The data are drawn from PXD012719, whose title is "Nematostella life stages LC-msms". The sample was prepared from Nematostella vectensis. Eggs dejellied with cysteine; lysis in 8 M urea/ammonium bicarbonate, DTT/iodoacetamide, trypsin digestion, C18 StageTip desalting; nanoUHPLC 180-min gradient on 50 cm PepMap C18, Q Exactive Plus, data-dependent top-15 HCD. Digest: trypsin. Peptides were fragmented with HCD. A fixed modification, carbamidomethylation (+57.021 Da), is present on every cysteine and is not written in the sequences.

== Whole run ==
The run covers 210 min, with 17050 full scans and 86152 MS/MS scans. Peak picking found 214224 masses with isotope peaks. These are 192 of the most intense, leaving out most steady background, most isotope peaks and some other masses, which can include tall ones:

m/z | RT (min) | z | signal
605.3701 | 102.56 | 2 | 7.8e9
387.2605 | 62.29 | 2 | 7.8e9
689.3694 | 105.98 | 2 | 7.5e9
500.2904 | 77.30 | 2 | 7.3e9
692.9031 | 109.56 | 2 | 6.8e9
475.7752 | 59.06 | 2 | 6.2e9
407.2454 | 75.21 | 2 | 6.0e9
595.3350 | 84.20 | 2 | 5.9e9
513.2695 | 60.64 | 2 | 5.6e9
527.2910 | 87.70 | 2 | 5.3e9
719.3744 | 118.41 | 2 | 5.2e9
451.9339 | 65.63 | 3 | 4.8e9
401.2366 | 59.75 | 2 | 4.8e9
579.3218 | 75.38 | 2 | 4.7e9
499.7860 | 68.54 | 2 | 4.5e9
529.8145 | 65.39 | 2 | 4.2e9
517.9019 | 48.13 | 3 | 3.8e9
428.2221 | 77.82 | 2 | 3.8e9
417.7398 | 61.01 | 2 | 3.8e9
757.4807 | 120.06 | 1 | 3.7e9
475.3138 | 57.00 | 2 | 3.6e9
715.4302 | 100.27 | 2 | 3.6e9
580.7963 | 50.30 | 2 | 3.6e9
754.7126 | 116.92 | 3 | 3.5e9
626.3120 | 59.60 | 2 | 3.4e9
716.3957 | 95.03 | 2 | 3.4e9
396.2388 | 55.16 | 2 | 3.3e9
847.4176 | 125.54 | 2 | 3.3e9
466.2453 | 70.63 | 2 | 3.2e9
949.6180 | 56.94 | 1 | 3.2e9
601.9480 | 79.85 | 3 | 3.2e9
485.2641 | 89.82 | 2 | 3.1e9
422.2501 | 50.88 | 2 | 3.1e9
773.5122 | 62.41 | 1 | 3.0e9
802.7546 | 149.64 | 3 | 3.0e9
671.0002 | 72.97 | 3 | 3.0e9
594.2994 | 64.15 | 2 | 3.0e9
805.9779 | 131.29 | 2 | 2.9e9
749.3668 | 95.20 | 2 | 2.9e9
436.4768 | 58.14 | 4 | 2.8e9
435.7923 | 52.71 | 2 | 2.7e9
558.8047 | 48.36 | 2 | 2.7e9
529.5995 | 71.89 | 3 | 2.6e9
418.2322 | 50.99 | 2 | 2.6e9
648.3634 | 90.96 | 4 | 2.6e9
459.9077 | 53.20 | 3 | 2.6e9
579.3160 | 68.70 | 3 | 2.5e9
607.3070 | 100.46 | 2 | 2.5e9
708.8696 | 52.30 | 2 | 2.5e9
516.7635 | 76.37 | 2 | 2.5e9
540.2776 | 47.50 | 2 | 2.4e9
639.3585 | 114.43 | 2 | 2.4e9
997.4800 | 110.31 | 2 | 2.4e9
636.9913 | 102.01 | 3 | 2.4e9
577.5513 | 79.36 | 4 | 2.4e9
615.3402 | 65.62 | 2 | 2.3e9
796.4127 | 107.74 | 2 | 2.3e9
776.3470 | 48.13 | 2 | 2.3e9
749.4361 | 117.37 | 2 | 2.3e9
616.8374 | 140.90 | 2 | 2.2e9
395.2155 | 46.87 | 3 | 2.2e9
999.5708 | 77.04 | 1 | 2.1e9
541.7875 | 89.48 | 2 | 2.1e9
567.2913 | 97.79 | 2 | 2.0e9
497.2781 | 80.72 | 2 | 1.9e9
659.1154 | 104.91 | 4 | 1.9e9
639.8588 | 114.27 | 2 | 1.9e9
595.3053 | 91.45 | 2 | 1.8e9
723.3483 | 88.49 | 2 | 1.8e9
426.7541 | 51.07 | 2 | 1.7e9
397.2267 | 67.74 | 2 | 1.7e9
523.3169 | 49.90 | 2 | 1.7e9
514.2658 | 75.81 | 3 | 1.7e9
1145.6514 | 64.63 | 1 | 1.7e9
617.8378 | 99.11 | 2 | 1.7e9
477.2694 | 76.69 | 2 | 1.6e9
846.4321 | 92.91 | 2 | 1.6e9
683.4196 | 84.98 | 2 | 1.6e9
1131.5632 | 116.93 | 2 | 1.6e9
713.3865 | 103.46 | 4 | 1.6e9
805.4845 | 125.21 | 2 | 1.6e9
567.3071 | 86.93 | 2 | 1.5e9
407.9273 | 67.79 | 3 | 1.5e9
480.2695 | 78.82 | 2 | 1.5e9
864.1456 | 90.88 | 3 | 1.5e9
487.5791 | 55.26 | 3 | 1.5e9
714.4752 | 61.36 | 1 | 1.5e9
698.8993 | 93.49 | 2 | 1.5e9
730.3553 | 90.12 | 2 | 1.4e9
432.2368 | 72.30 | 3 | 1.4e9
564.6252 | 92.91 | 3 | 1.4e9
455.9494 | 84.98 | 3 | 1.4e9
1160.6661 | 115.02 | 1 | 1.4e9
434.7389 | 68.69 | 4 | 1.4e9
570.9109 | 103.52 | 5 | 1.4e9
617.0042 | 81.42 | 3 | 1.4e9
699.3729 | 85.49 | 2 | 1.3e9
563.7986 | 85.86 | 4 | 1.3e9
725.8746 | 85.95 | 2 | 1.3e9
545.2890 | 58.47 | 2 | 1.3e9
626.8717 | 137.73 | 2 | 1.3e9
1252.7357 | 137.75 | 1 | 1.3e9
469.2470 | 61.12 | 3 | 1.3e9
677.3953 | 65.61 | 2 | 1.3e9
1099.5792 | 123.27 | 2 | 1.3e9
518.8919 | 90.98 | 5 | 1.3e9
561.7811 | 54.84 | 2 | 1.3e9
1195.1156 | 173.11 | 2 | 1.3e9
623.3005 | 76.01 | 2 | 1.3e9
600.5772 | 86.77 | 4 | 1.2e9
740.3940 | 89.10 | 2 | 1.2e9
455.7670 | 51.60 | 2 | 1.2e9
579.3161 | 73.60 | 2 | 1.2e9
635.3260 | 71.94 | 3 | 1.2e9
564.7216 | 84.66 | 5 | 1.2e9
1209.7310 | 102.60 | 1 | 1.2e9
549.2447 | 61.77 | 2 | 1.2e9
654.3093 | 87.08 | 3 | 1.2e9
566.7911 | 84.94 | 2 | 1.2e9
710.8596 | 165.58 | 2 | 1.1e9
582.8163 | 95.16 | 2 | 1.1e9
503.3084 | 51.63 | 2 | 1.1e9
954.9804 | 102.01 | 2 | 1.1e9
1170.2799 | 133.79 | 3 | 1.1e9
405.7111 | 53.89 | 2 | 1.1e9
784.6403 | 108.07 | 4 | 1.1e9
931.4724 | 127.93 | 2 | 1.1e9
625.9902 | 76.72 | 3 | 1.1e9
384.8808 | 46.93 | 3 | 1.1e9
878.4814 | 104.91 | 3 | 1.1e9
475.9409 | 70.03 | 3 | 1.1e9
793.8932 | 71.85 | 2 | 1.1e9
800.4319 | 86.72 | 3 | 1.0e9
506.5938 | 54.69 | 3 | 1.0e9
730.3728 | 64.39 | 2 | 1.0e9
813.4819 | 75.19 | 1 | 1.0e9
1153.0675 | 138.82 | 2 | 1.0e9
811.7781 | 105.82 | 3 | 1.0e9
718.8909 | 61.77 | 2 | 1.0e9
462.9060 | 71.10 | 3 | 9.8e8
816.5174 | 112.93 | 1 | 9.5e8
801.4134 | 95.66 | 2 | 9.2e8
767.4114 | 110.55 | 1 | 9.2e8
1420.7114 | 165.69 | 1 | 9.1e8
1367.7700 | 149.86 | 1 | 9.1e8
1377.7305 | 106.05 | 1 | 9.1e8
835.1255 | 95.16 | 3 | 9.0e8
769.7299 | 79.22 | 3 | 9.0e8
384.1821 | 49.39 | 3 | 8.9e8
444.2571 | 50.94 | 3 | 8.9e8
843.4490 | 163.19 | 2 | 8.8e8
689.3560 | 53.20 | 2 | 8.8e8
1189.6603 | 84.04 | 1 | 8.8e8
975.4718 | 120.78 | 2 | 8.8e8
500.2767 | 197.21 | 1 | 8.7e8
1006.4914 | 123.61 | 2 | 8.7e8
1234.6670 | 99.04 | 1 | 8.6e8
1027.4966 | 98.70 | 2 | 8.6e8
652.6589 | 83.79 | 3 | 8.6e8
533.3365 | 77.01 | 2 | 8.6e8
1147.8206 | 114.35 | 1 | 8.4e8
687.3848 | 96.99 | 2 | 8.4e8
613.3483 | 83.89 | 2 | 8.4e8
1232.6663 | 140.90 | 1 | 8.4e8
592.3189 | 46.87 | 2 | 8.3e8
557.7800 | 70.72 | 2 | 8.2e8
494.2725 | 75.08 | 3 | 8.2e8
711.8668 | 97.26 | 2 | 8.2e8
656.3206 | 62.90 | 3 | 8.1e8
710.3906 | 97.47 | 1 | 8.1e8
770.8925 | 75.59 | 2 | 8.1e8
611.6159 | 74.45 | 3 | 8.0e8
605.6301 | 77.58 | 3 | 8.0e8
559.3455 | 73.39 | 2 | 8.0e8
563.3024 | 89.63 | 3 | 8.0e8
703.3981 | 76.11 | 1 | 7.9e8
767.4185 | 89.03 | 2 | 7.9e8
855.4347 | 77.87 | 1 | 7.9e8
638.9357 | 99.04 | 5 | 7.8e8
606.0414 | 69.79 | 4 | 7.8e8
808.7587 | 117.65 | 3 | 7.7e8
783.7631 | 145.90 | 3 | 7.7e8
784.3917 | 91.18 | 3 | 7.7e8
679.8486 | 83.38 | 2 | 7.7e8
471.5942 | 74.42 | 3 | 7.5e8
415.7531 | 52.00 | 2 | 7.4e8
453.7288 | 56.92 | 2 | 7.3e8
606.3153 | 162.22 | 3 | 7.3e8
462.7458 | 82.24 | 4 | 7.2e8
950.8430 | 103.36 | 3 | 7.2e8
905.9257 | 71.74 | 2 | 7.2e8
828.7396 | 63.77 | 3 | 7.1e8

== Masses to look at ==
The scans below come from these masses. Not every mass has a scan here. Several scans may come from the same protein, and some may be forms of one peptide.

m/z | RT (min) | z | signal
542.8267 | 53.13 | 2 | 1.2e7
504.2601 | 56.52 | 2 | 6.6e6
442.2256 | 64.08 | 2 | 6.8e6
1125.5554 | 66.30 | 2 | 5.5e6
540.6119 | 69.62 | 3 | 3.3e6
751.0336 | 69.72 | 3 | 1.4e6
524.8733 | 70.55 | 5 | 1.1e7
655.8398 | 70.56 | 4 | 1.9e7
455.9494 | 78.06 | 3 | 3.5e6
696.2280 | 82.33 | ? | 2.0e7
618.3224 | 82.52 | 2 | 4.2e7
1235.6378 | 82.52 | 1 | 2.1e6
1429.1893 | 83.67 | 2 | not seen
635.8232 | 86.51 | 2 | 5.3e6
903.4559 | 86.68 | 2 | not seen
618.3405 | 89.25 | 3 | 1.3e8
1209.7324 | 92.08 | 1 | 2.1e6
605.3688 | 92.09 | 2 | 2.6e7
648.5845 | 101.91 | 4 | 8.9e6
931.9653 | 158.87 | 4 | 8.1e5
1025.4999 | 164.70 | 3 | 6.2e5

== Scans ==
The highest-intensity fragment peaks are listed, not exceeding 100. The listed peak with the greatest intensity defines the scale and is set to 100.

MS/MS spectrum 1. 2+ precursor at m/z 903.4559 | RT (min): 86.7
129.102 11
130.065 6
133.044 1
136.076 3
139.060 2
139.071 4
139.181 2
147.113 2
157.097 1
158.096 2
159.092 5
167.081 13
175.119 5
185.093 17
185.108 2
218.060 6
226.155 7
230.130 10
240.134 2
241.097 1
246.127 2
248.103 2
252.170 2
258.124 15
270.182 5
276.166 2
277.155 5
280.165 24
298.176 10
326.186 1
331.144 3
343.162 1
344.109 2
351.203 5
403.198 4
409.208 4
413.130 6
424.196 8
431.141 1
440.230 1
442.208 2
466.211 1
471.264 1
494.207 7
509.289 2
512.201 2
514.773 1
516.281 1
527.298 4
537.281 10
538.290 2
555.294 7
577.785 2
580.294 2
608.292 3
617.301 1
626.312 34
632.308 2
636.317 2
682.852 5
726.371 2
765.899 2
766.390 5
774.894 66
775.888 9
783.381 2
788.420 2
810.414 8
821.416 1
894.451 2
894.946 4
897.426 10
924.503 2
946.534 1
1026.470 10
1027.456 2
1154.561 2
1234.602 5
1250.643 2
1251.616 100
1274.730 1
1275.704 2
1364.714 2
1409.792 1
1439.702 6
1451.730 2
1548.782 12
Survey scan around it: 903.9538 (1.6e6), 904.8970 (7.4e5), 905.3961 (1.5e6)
Marked peaks: y10 = 1251.616, y13²⁺ = 774.894, y10²⁺ = 626.312, internal PSI-H2O = 280.165, internal PS = 185.093, b2 = 258.124, internal PS-H2O = 167.081, y13 = 1548.782, b5-H2O = 537.281, y8 = 1026.470, y7 = 897.426, internal PSI = 298.176, a2 = 230.130, b4-H2O = 424.196, y14²⁺ = 810.414, b5 = 555.294, internal PK = 226.155, immonium W = 159.092, y13-NH3²⁺ = 766.390, y1 = 175.119, y11²⁺ = 682.852, p-NH3²⁺ = 894.946, a5 = 527.298, y13-H2O²⁺ = 765.899, y9²⁺ = 577.785, y5 = 636.317, p-H2O²⁺ = 894.451, y12 = 1451.730, y6 = 783.381, y9 = 1154.561, b4 = 442.208, y12²⁺ = 726.371, y2 = 276.166, internal PS-CO = 157.097, y10-H2O²⁺ = 617.301, immonium C(cam) = 133.044
Ranked matches:
1. WAPSIPKENFSCLTR (secure)

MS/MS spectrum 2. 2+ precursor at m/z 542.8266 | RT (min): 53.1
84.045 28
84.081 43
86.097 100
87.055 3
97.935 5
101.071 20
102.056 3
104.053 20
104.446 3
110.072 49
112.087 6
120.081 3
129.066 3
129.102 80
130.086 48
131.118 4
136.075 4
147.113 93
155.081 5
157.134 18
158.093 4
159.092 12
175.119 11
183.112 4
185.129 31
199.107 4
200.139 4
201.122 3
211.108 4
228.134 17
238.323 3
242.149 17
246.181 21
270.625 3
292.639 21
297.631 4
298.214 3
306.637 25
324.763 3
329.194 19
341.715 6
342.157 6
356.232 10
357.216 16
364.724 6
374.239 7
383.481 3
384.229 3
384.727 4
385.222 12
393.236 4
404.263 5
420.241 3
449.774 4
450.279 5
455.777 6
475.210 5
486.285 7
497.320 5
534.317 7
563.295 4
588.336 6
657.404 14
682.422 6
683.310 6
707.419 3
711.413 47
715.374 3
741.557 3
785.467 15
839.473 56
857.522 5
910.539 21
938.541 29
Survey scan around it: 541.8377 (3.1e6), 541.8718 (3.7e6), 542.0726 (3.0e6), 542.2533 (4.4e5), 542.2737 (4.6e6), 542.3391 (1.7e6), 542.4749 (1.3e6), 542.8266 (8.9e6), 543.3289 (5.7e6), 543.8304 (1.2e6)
Marked peaks: immonium L/I = 86.097, y1 = 147.113, y1-H2O = 129.102, b7 = 839.473, y1-NH3 = 130.086, b6 = 711.413, immonium K-NH3 = 84.081, b8 = 938.541, immonium Q-NH3 = 84.045, y2 = 246.181, immonium Q = 101.071, b2 = 228.134, y3-NH3 = 357.216, y3-H2O = 356.232, y8²⁺ = 486.285, p-NH3²⁺ = 534.317, y3 = 374.239, y5 = 588.336, immonium R-NH3 = 112.087, y7 = 857.522, b4 = 497.320, b2-NH3 = 211.108, a2 = 200.139, b7²⁺ = 420.241, immonium N = 87.055
Ranked matches:
1. LNLRVDQVK (secure)

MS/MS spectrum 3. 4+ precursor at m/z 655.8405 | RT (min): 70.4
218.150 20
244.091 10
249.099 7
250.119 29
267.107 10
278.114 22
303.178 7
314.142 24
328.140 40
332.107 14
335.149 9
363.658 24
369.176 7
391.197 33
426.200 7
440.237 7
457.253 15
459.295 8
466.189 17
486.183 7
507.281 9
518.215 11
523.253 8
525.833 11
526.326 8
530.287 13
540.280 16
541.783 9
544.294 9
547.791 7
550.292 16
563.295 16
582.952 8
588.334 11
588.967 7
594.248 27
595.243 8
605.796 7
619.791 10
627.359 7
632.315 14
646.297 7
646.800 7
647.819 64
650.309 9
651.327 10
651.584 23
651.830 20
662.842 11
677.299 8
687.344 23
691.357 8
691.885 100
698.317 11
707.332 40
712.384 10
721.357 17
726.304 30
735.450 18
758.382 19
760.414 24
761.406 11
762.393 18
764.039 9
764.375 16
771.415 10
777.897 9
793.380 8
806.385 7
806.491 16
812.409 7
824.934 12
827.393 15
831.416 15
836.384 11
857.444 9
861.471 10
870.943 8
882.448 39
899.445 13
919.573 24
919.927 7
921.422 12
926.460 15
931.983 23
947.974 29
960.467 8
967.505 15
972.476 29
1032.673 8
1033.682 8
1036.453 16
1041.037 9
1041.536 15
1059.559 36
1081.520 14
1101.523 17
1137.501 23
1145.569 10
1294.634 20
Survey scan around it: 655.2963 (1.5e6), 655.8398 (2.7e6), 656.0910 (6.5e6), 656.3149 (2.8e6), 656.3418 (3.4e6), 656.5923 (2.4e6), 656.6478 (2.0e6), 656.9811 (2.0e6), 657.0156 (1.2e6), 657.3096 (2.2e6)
Marked peaks: y12²⁺ = 691.885, y15²⁺ = 882.448, b9 = 972.476, y13²⁺ = 760.414, y16²⁺ = 931.983, p-NH3⁴⁺ = 651.584, b6 = 687.344, y2 = 218.150, p-NH3⁴⁺+i = 651.830, b7 = 758.382, b10 = 1101.523, b19³⁺ = 721.357, b5 = 540.280, y14³⁺ = 550.292, b20³⁺+i = 764.375, y22³⁺ = 831.416, y18²⁺+i = 1041.536, y17²⁺ = 967.505, b19²⁺ = 1081.520, y14²⁺ = 824.934, y5 = 588.334, b11²⁺ = 619.791, b20²⁺ = 1145.569, p-H2O⁴⁺ = 651.327, b20³⁺ = 764.039, y18²⁺ = 1041.037, y13³⁺ = 507.281, b8 = 857.444, b17²⁺ = 960.467, y4 = 459.295, b5-NH3 = 523.253, y21³⁺ = 812.409
Ranked matches:
1. KGPEQFAVDEHPRPETTIEQLAK (secure)

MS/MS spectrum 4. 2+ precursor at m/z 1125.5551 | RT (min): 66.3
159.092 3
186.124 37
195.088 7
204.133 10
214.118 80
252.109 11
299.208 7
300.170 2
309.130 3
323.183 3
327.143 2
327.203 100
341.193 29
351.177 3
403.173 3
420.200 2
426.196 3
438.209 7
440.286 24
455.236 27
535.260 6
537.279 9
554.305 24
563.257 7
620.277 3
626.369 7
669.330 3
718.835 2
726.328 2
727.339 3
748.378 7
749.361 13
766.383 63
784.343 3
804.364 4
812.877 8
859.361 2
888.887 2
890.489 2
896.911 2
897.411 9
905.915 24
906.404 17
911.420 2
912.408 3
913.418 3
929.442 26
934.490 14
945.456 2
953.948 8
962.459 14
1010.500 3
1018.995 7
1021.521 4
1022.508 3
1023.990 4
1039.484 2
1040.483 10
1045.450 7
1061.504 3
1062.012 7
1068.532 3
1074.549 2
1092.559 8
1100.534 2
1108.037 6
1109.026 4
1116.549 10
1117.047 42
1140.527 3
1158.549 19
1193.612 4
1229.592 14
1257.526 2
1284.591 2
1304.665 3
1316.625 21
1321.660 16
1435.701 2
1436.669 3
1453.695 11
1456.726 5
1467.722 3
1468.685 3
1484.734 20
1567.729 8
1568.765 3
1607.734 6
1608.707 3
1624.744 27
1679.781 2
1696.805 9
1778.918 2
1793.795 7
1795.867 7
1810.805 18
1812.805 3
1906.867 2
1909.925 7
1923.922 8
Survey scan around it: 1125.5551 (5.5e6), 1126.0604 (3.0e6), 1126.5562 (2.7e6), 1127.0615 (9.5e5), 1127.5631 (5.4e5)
Marked peaks: b3 = 327.203, b2 = 214.118, y7 = 766.383, p-NH3²⁺ = 1117.047, a2 = 186.124, y3 = 341.193, y15 = 1624.744, y4 = 455.236, y8 = 929.442, y5 = 554.305, y16²⁺ = 905.915, b4 = 440.286, y12 = 1316.625, b13 = 1484.734, y10 = 1158.549, y16 = 1810.805, b12 = 1321.660, y17²⁺ = 962.459, b8 = 934.490, y11 = 1229.592, y7-NH3 = 749.361, internal NH = 252.109, y13 = 1453.695, p-H2O²⁺ = 1116.549, y9-NH3 = 1040.483, y2 = 204.133, b15 = 1696.805, y16-NH3²⁺ = 897.411, y5-NH3 = 537.279, y17-NH3²⁺ = 953.948, b10 = 1092.559, y17 = 1923.922, y14 = 1567.729, y15²⁺ = 812.877, y4-NH3 = 438.209, b17 = 1909.925, y7-H2O = 748.378, internal HG = 195.088, y16-NH3 = 1793.795, b16 = 1795.867, b5 = 626.369, a3 = 299.208, internal PDVNH = 563.257, y18²⁺ = 1018.995, y15-NH3 = 1607.734, a13 = 1456.726, b9 = 1021.521, y15-NH3²⁺ = 804.364, b11 = 1193.612, b18²⁺ = 1023.990, y10-H2O = 1140.527, internal PDVNHG = 620.277, y19²⁺ = 1068.532, internal VNH = 351.177, y13²⁺ = 727.339, immonium W = 159.092, internal PDVN = 426.196, y8-NH3+i = 913.418, y3-H2O = 323.183, internal GNH = 309.130, y6 = 669.330, y13-NH3 = 1436.669, y8-NH3 = 912.408, y18-NH3²⁺ = 1010.500, y17-NH3 = 1906.867, b15-NH3 = 1679.781, y16-H2O²⁺ = 896.911, b10-H2O = 1074.549, y13-NH3²⁺ = 718.835, y9-H2O = 1039.484, internal IW = 300.170
Ranked matches:
1. NVIIWGNHSATQYPDVNHGK (secure)

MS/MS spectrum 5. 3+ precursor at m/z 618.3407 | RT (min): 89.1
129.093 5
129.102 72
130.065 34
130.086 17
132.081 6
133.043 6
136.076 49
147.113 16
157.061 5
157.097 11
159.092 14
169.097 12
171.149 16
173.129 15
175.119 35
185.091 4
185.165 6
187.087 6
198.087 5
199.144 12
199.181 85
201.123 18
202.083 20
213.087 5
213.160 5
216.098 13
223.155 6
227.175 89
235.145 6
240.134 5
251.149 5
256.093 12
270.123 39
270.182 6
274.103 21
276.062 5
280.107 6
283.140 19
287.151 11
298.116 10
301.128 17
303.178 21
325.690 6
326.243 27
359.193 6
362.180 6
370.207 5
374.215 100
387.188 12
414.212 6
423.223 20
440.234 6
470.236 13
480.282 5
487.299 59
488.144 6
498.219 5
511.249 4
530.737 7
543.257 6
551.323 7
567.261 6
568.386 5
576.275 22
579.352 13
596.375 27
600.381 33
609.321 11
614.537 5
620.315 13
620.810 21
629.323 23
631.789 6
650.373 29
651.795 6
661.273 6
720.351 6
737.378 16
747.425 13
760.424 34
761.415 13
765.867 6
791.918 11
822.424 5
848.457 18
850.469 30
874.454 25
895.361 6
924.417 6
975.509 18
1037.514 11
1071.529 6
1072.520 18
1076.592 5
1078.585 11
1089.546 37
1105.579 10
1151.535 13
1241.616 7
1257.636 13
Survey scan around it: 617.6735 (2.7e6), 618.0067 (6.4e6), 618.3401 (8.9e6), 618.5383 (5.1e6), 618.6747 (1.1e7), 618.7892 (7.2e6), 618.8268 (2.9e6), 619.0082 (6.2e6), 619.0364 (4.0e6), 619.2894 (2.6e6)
Marked peaks: y3 = 374.215, b2 = 227.175, a2 = 199.181, internal VG-CO = 129.102, y4 = 487.299, y9 = 1089.546, y1 = 175.119, y5 = 600.381, b6 = 596.375, b3 = 326.243, y7 = 874.454, y11²⁺ = 629.323, y11-NH3²⁺ = 620.810, y2 = 303.178, internal NPA = 283.140, y9-NH3 = 1072.520, y8 = 975.509, internal VV-CO = 171.149, y11 = 1257.636, internal NT = 216.098, b6-NH3 = 579.352, y11-H2O²⁺ = 620.315, internal PA = 169.097, internal VV = 199.144, internal VG = 157.097, immonium C(cam) = 133.043, y9-H2O = 1071.529, internal LV-CO = 185.165, internal LV = 213.160, internal VVGN = 370.207, a6 = 568.386, internal NT-H2O = 198.087
Ranked matches:
1. ILVVGNPANTNCLIAQR (secure)

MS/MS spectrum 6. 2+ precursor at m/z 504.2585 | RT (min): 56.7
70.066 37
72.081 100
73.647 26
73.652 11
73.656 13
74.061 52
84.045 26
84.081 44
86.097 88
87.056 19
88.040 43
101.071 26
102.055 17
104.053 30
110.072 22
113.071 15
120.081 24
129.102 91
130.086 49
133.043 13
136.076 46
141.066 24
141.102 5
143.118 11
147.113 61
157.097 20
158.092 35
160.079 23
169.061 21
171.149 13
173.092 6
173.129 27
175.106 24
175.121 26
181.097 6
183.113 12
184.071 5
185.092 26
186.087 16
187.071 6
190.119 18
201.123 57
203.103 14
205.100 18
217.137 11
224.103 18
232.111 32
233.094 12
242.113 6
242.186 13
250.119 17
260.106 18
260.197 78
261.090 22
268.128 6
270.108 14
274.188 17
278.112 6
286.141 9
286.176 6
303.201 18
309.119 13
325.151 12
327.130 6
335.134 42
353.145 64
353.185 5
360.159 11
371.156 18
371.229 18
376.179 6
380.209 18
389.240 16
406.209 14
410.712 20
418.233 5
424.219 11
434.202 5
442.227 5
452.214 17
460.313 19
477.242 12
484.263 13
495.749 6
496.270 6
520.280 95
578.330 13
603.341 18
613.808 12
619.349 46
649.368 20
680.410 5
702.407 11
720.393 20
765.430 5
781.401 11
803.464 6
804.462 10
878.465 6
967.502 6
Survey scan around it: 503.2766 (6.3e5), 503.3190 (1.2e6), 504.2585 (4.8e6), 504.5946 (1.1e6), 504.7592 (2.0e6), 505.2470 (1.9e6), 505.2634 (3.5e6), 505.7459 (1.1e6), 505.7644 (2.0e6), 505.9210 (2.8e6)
Marked peaks: immonium V = 72.081, y4 = 520.280, y1-H2O = 129.102, immonium L/I = 86.097, y2 = 260.197, y1 = 147.113, immonium T = 74.061, y1-NH3 = 130.086, y5 = 619.349, immonium K-NH3 = 84.081, immonium M = 104.053, immonium E-H2O = 84.045, b2-H2O = 169.061, y6 = 720.393, y3-H2O = 371.229, b4-H2O = 371.156, a1 = 102.055, y3 = 389.240, b3-H2O = 270.108, y2-H2O = 242.186, internal VME = 360.159, p-NH3²⁺ = 495.749, y8 = 878.465, b2 = 187.071
Ranked matches:
1. EGTTVMELK (secure)

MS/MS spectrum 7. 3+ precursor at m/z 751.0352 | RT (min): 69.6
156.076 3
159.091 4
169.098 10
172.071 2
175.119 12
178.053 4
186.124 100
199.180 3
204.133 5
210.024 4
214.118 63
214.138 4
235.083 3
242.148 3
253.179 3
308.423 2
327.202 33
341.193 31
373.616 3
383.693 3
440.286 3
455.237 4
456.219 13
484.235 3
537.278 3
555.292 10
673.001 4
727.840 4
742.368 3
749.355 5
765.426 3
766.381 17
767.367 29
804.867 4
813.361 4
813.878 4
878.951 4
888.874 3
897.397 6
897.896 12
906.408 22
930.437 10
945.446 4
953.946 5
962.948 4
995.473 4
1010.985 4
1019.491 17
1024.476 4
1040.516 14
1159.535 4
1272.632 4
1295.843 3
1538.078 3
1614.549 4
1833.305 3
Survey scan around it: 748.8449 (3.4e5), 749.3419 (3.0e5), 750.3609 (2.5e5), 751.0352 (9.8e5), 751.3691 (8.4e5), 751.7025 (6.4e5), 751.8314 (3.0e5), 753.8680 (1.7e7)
Relative to scan 4, this peptide measures about 0.99 Da heavier. The peaks in common include scan 4's b2, b3, b4, y2 and y3. Moved by the same mass, divided by the ion's charge: that scan's b18²⁺ to 1024.476, y4 to 456.219, y5 to 555.292, y7 to 767.367, y8 to 930.437.
Marked peaks: a2 = 186.124, b2 = 214.118, b3 = 327.202, y3 = 341.193, y7 = 767.367, y16²⁺ = 906.408, y18²⁺ = 1019.491, y4 = 456.219, y16-NH3²⁺ = 897.896, y5 = 555.292, y8 = 930.437, y16-H2O²⁺ = 897.397, y2 = 204.133, y7-H2O = 749.355, y17-H2O²⁺ = 953.946, y17²⁺ = 962.948, y15²⁺ = 813.361, immonium W = 159.091, y18-NH3²⁺ = 1010.985, y13²⁺ = 727.840, b18²⁺ = 1024.476, y10 = 1159.535, b4 = 440.286, internal GN = 172.071
Ranked matches:
1. NVIIWGNHSATQYPDVN(+0.98)HGK (probable)

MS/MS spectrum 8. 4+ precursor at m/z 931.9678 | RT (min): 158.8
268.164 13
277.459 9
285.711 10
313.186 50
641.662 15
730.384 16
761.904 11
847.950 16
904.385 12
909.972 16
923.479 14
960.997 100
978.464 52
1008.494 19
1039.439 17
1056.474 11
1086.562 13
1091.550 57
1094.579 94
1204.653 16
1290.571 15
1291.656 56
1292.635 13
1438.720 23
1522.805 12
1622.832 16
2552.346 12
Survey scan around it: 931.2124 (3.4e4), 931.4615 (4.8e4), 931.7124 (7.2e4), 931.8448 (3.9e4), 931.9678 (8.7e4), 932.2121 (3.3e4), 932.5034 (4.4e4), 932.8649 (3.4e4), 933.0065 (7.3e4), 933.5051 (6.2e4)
Marked peaks: y17²⁺ = 960.997, y20²⁺ = 1094.579, y10-NH3 = 1204.653, b11 = 1290.571, y7 = 923.479, internal LPG = 268.164, b7 = 904.385, y13 = 1522.805, b9-H2O = 1056.474, y13²⁺ = 761.904
Ranked matches:
1. MEDTLWQGLTDMLPGLPMGITAENLAEKYNITR as its M+3 isotope (uncertain)

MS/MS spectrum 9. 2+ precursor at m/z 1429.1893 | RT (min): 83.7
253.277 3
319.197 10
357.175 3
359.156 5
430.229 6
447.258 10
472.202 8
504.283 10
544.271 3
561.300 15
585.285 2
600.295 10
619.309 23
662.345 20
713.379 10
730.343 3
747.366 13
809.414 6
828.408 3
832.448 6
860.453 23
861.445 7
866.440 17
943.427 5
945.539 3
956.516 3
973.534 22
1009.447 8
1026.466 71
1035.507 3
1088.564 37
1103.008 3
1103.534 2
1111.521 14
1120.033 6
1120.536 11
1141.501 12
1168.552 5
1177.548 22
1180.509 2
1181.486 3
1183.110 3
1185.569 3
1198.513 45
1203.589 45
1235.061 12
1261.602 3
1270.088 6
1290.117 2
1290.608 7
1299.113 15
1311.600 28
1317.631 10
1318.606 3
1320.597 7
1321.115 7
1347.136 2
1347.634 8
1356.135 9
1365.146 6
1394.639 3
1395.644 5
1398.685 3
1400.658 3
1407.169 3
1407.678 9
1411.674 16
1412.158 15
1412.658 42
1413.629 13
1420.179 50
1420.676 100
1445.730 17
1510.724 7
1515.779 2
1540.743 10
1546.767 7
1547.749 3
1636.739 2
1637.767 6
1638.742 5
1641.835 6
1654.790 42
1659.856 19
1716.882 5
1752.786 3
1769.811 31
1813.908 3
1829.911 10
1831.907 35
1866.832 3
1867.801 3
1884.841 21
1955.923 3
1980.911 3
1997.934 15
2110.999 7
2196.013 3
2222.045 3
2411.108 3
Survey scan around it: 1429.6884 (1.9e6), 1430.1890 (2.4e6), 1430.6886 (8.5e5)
Marked peaks: p-NH3²⁺ = 1420.676, y9 = 1026.466, p-H2O²⁺ = 1420.179, y11 = 1198.513, b10 = 1203.589, y15 = 1654.790, y13 = 1412.658, b9 = 1088.564, b16 = 1831.907, y16 = 1769.811, y12 = 1311.600, b7 = 860.453, b5 = 619.309, y21²⁺ = 1177.548, b8 = 973.534, y17 = 1884.841, y6 = 662.345, b14 = 1659.856, b12 = 1445.730, y8 = 866.440, y23²⁺ = 1299.113, y5 = 561.300, y18 = 1997.934, y20-NH3²⁺ = 1111.521, b6 = 747.366, y22²⁺ = 1235.061, y10 = 1141.501, y20²⁺+i = 1120.536, y14 = 1540.743, b11 = 1317.631, y3 = 319.197, b4 = 504.283, y4 = 447.258, b24²⁺ = 1356.135, b24-NH3²⁺ = 1347.634, y9-NH3 = 1009.447, internal DDQL = 472.202, y23-NH3²⁺ = 1290.608, y19 = 2110.999, b13 = 1546.767, y7 = 809.414, b14-H2O = 1641.835, y4-NH3 = 430.229, y20²⁺ = 1120.033, y15-NH3 = 1637.767, b22²⁺ = 1270.088, b15 = 1716.882, internal KDD = 359.156, y21-H2O²⁺ = 1168.552, b6-NH3 = 730.343, y16-NH3 = 1752.786, internal DQL = 357.175, b10-H2O = 1185.569, y20-NH3 = 2222.045, b19 = 2196.013, y13-H2O = 1394.639, y5-NH3 = 544.271, b8-NH3 = 956.516, b21 = 2411.108, y17-NH3 = 1867.801, y11-NH3 = 1181.486, b16-H2O = 1813.908, a8 = 945.539, y17-H2O = 1866.832, y18-NH3 = 1980.911, b24-H2O²⁺ = 1347.136, y23-H2O²⁺ = 1290.117, y11-H2O = 1180.509
Ranked matches:
1. LFKDDQLLDDNKTLGDCGFTNQTAK (secure)

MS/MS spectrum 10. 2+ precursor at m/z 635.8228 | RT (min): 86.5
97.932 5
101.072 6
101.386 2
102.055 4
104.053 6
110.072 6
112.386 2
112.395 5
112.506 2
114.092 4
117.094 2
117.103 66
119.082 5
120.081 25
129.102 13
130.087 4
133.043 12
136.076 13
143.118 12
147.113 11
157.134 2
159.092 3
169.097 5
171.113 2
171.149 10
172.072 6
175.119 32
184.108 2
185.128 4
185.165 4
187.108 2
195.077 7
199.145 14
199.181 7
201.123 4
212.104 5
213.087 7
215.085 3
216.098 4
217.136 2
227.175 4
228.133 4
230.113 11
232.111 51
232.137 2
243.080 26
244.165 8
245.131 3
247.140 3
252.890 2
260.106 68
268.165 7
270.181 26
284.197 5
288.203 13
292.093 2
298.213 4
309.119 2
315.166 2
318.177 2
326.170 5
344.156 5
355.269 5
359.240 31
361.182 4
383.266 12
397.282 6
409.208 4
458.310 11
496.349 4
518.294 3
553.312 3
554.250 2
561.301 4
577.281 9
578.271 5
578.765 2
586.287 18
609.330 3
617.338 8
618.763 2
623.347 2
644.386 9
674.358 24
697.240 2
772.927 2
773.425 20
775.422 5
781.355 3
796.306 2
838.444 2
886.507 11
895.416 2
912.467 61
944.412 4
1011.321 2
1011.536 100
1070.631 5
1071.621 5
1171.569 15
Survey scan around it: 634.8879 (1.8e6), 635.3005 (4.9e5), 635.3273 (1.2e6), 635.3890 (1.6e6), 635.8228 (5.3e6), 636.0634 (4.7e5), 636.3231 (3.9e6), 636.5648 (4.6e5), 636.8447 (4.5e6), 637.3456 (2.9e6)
Marked peaks: y9 = 1011.536, b2 = 260.106, y8 = 912.467, a2 = 232.111, y1 = 175.119, y3 = 359.240, y10²⁺ = 586.287, y10 = 1171.569, y2 = 288.203, immonium C(cam) = 133.043, internal VA-CO = 143.118, y4 = 458.310, y5 = 644.386, internal GN = 172.072, internal VAI = 284.197, internal AI = 185.128, immonium W = 159.092, internal AI-CO = 157.134, b7-NH3 = 796.306, internal VA = 171.113
Ranked matches:
1. VCVN(-17.03)GNWVAIR (outside chance)
2. VCVNGN(-17.03)WVAIR (outside chance)

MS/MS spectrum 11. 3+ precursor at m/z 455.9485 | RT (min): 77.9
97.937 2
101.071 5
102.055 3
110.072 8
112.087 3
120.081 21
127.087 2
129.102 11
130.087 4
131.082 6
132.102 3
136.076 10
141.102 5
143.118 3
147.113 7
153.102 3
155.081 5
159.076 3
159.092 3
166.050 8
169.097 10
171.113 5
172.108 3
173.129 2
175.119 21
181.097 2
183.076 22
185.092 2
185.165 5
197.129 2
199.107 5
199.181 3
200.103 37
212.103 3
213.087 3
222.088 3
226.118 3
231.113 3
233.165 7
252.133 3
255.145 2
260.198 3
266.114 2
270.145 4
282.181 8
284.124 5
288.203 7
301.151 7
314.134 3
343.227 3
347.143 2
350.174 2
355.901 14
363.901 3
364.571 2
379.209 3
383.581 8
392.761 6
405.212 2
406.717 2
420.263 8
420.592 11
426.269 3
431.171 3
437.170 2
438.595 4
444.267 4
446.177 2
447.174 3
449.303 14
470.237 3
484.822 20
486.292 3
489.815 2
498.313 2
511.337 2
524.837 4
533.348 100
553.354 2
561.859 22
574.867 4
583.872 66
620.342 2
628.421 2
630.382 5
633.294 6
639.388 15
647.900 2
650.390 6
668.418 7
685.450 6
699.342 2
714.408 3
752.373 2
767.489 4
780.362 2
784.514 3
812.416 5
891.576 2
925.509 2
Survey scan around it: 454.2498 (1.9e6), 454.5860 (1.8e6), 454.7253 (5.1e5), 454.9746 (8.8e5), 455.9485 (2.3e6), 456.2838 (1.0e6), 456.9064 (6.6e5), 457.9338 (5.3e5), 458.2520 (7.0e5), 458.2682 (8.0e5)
Marked peaks: y10²⁺ = 533.348, y11²⁺ = 583.872, b2 = 200.103, b2-NH3 = 183.076, y1 = 175.119, y9²⁺ = 484.822, y12-NH3²⁺ = 639.388, y8²⁺ = 449.303, y10³⁺ = 355.901, internal PA = 169.097, internal PAL = 282.181, y6-NH3 = 668.418, b3 = 301.151, y6 = 685.450, y7²⁺ = 392.761, internal GL = 171.113, internal PA-CO = 141.102, internal TP = 199.107, b3-NH3 = 284.124, immonium Q = 101.071, y11-H2O²⁺ = 574.867, y7-NH3 = 767.489, internal TPA = 270.145, y10-NH3²⁺ = 524.837, internal TPA-H2O = 252.133, immonium R-NH3 = 112.087, y7 = 784.514, y6²⁺ = 343.227, internal GL-CO = 143.118, a2 = 172.108, y4-NH3 = 498.313, internal TP-H2O = 181.097, y12²⁺ = 647.900, y5 = 628.421
Ranked matches:
1. AQTPALVGLALRR (secure)

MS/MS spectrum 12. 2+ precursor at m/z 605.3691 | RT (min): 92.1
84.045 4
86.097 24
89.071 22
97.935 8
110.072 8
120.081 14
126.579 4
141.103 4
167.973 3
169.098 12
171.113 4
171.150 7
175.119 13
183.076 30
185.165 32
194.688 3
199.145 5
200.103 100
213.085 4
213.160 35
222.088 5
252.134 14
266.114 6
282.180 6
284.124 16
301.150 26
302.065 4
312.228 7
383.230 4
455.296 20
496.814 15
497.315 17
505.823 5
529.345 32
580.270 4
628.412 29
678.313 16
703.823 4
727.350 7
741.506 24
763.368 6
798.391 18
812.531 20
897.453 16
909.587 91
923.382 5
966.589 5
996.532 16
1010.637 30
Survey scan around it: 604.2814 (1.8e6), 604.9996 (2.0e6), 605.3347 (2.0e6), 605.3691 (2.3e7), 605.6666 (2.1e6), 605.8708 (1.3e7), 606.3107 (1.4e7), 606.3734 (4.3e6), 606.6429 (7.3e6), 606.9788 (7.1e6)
Against scan 11, this peptide measures about 156.10 Da lighter. Shared peaks include scan 11's b2, b3 and y1. Shifted by that mass, divided by the ion's charge: that scan's y6 to 529.345 (y5 here), y7 to 628.412 (y6 here), y10²⁺ to 455.296 (y9²⁺ here), y11²⁺ to 505.823 (y10²⁺ here).
Marked peaks: b2 = 200.103, y9 = 909.587, internal LV = 213.160, internal LV-CO = 185.165, y5 = 529.345, b2-NH3 = 183.076, y10 = 1010.637, y6 = 628.412, b3 = 301.150, immonium L/I = 86.097, y7 = 741.506, y9²⁺ = 455.296, y8 = 812.531, y10-NH3²⁺ = 497.315, b3-NH3 = 284.124, y10-H2O²⁺ = 496.814, y1 = 175.119, internal PA = 169.098, internal PAL = 282.180, y10²⁺ = 505.823, internal GL = 171.113, internal TPAL = 383.230, immonium Q-NH3 = 84.045, internal PA-CO = 141.103
Ranked matches:
1. AQTPALVGLALR (secure)

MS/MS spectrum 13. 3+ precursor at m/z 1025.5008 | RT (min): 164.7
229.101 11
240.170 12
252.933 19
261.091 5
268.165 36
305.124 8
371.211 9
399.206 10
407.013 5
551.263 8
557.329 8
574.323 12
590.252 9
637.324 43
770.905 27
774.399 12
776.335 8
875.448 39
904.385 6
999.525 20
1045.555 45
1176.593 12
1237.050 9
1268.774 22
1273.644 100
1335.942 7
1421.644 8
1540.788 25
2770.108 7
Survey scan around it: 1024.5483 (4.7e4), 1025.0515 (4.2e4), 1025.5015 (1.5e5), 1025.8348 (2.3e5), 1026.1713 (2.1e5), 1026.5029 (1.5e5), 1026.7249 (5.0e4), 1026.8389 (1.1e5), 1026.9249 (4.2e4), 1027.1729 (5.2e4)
Marked peaks: y12 = 1273.644, y10 = 1045.555, y12²⁺ = 637.324, y8 = 875.448, internal LPG = 268.165, y15²⁺ = 770.905, y15 = 1540.788, y5 = 574.323, y7 = 774.399, y11 = 1176.593, internal PM = 229.101, internal MLPG = 399.206, b5 = 590.252, b6 = 776.335, b7 = 904.385, b2 = 261.091
Ranked matches:
1. MEDTLWQGLTDMLPGLPMGITAENLAEK (probable)

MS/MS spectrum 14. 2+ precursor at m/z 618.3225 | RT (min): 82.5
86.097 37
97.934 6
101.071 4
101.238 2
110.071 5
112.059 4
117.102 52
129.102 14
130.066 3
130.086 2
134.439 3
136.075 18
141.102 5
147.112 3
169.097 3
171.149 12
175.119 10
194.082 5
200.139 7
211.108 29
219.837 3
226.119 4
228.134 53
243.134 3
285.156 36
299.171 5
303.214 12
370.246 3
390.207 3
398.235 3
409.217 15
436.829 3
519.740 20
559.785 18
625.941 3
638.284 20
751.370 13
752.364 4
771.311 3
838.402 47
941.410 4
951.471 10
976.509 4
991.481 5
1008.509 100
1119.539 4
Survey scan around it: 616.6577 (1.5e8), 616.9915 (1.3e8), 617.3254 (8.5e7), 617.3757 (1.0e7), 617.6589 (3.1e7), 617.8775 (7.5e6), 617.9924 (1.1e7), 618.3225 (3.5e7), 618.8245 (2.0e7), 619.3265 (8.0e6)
Marked peaks: y9 = 1008.509, b2 = 228.134, y7 = 838.402, immonium L/I = 86.097, b3 = 285.156, b2-NH3 = 211.108, y5 = 638.284, y10-H2O²⁺ = 559.785, y3 = 409.217, y6 = 751.370, y1 = 175.119, y8 = 951.471, a2 = 200.139, y9-NH3 = 991.481, internal QGL = 299.171, y10-NH3 = 1119.539, immonium Q = 101.071, b4 = 398.235, a4 = 370.246
Ranked matches:
1. VQGLSINDFSR (secure)

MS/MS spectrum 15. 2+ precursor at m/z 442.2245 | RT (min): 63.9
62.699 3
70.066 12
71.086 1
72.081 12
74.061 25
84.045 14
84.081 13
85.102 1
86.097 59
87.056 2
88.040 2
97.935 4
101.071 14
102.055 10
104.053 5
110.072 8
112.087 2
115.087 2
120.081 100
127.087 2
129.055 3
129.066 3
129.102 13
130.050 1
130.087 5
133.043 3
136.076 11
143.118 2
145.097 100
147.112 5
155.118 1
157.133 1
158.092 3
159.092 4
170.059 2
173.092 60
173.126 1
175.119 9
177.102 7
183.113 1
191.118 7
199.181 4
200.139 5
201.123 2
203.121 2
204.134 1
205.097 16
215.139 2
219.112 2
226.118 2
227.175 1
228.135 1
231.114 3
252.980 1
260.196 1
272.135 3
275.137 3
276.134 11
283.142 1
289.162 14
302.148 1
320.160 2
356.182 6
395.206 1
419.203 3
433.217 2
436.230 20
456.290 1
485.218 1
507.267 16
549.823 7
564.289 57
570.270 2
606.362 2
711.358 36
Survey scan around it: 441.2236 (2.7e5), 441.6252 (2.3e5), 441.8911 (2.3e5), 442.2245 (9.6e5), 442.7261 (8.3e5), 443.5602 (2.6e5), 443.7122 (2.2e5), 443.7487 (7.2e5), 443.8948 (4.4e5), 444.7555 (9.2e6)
Marked peaks: a2 = 145.097, immonium F = 120.081, b2 = 173.092, y6 = 564.289, y7 = 711.358, a1 = 74.061, y4 = 436.230, y5 = 507.267, internal FG = 205.097, internal GA-CO = 101.071, y3 = 289.162, internal AFG = 276.134, y1 = 175.119, internal AF-CO = 191.118, internal FG-CO = 177.102, y7²⁺ = 356.182, y1-NH3 = 158.092, y3-NH3 = 272.135, y4-NH3 = 419.203, internal GA = 129.066, internal AF = 219.112, immonium R-NH3 = 112.087, b3 = 320.160, p-H2O²⁺ = 433.217, b3-H2O = 302.148
Ranked matches:
1. TAFGAFGGR (secure)

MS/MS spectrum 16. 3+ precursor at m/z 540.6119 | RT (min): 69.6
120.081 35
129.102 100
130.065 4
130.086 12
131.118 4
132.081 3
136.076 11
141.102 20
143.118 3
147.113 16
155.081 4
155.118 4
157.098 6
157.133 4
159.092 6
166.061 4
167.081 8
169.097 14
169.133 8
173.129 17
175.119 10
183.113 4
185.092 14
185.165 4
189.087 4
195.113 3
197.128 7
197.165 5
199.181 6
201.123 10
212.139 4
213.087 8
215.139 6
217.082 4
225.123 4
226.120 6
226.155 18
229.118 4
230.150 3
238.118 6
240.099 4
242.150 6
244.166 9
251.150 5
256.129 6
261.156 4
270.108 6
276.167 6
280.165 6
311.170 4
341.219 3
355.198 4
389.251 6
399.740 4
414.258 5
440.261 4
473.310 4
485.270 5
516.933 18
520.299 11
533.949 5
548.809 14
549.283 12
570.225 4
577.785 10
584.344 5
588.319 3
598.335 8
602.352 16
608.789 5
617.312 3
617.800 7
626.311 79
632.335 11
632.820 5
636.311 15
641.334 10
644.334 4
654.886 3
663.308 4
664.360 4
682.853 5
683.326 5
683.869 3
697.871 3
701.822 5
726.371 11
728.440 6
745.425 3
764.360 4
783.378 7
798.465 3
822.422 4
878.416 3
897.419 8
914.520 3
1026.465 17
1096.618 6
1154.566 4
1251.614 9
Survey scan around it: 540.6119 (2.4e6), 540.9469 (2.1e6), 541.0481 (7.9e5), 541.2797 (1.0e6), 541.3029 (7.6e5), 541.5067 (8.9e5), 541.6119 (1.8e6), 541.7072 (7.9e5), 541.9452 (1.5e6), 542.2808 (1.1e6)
Compared with scan 1, this peptide measures about 186.08 Da lighter. The peaks in common include scan 1's y7, y8, y9, y9²⁺, y10, y10²⁺, y11²⁺ and y12²⁺. Moved by the same mass: that scan's b4 to 256.129 (b3 here).
Marked peaks: y10²⁺ = 626.311, immonium F = 120.081, a2 = 141.102, y13³⁺ = 516.933, y8 = 1026.465, y5 = 636.311, b2 = 169.097, y4 = 549.283, y12²⁺ = 726.371, y1 = 175.119, y9²⁺ = 577.785, y10 = 1251.614, y7 = 897.419, y10-NH3²⁺ = 617.800, y6 = 783.378, b3 = 256.129, y2 = 276.167, y3 = 389.251, b3-H2O = 238.118, y11²⁺ = 682.853, internal PKE = 355.198, y9 = 1154.566, y10-H2O²⁺ = 617.312
Ranked matches:
1. APSIPKENFSCLTR (secure)

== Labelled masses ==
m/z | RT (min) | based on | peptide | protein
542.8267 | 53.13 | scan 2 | LNLRVDQVK | Malate dehydrogenase, cytoplasmic (A7S4V3)
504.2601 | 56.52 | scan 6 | EGTTVMELK | Elongin-B (A7SFY6)
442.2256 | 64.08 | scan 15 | TAFGAFGGR | Uncharacterized protein (A7SEN0)
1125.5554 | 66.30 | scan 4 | NVIIWGNHSATQYPDVNHGK | Malate dehydrogenase, cytoplasmic (A7S4V3)
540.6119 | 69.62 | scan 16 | APSIPKENFSCLTR | Malate dehydrogenase, cytoplasmic (A7S4V3)
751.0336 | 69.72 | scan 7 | NVIIWGNHSATQYPDVN(+0.98)HGK | Malate dehydrogenase, cytoplasmic (A7S4V3)
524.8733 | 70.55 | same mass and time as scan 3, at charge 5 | KGPEQFAVDEHPRPETTIEQLAK | Uncharacterized protein (A7SEN0)
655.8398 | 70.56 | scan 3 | KGPEQFAVDEHPRPETTIEQLAK | Uncharacterized protein (A7SEN0)
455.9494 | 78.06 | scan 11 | AQTPALVGLALRR | Elongin-B (A7SFY6)
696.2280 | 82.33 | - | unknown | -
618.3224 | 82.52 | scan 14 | VQGLSINDFSR | Malate dehydrogenase, cytoplasmic (A7S4V3)
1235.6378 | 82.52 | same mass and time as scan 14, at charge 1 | VQGLSINDFSR | Malate dehydrogenase, cytoplasmic (A7S4V3)
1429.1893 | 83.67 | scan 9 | LFKDDQLLDDNKTLGDCGFTNQTAK | Elongin-B (A7SFY6)
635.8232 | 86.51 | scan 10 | VCVN(-17.03)GNWVAIR (only a guess) | Malate dehydrogenase, cytoplasmic (A7S4V3), if the peptide is right
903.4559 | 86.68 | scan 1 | WAPSIPKENFSCLTR | Malate dehydrogenase, cytoplasmic (A7S4V3)
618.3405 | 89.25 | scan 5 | ILVVGNPANTNCLIAQR | Malate dehydrogenase, cytoplasmic (A7S4V3)
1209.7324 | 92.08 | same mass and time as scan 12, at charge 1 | AQTPALVGLALR | Elongin-B (A7SFY6)
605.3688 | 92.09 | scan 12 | AQTPALVGLALR | Elongin-B (A7SFY6)
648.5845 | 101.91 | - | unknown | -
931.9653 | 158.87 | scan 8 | MEDTLWQGLTDMLPGLPMGITAENLAEKYNITR as its M+3 isotope (uncertain) | Uncharacterized protein (A7SEN0), if the peptide is right
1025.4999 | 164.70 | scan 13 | MEDTLWQGLTDMLPGLPMGITAENLAEK | Uncharacterized protein (A7SEN0)

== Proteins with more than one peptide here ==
- Scans 1, 2, 4, 5, 7, 14 and 16: 6 peptides of Malate dehydrogenase, cytoplasmic (NEMVEDRAFT_v1g185681, A7S4V3). These scans cover residues 126-157, 171-199 and 299-309 of its 333 residues. Scan 10 may belong here too.
- Scans 3, 13 and 15: 3 peptides of Uncharacterized protein (NEMVEDRAFT_v1g188937, A7SEN0). These scans cover residues 15-23, 144-171 and 212-234 of its 397 residues. Scan 8 may belong here too.
- Scans 6, 9, 11 and 12: 4 peptides of Elongin-B (NEMVEDRAFT_v1g116912, A7SFY6). These scans cover residues 20-28 and 44-81 of its 115 residues.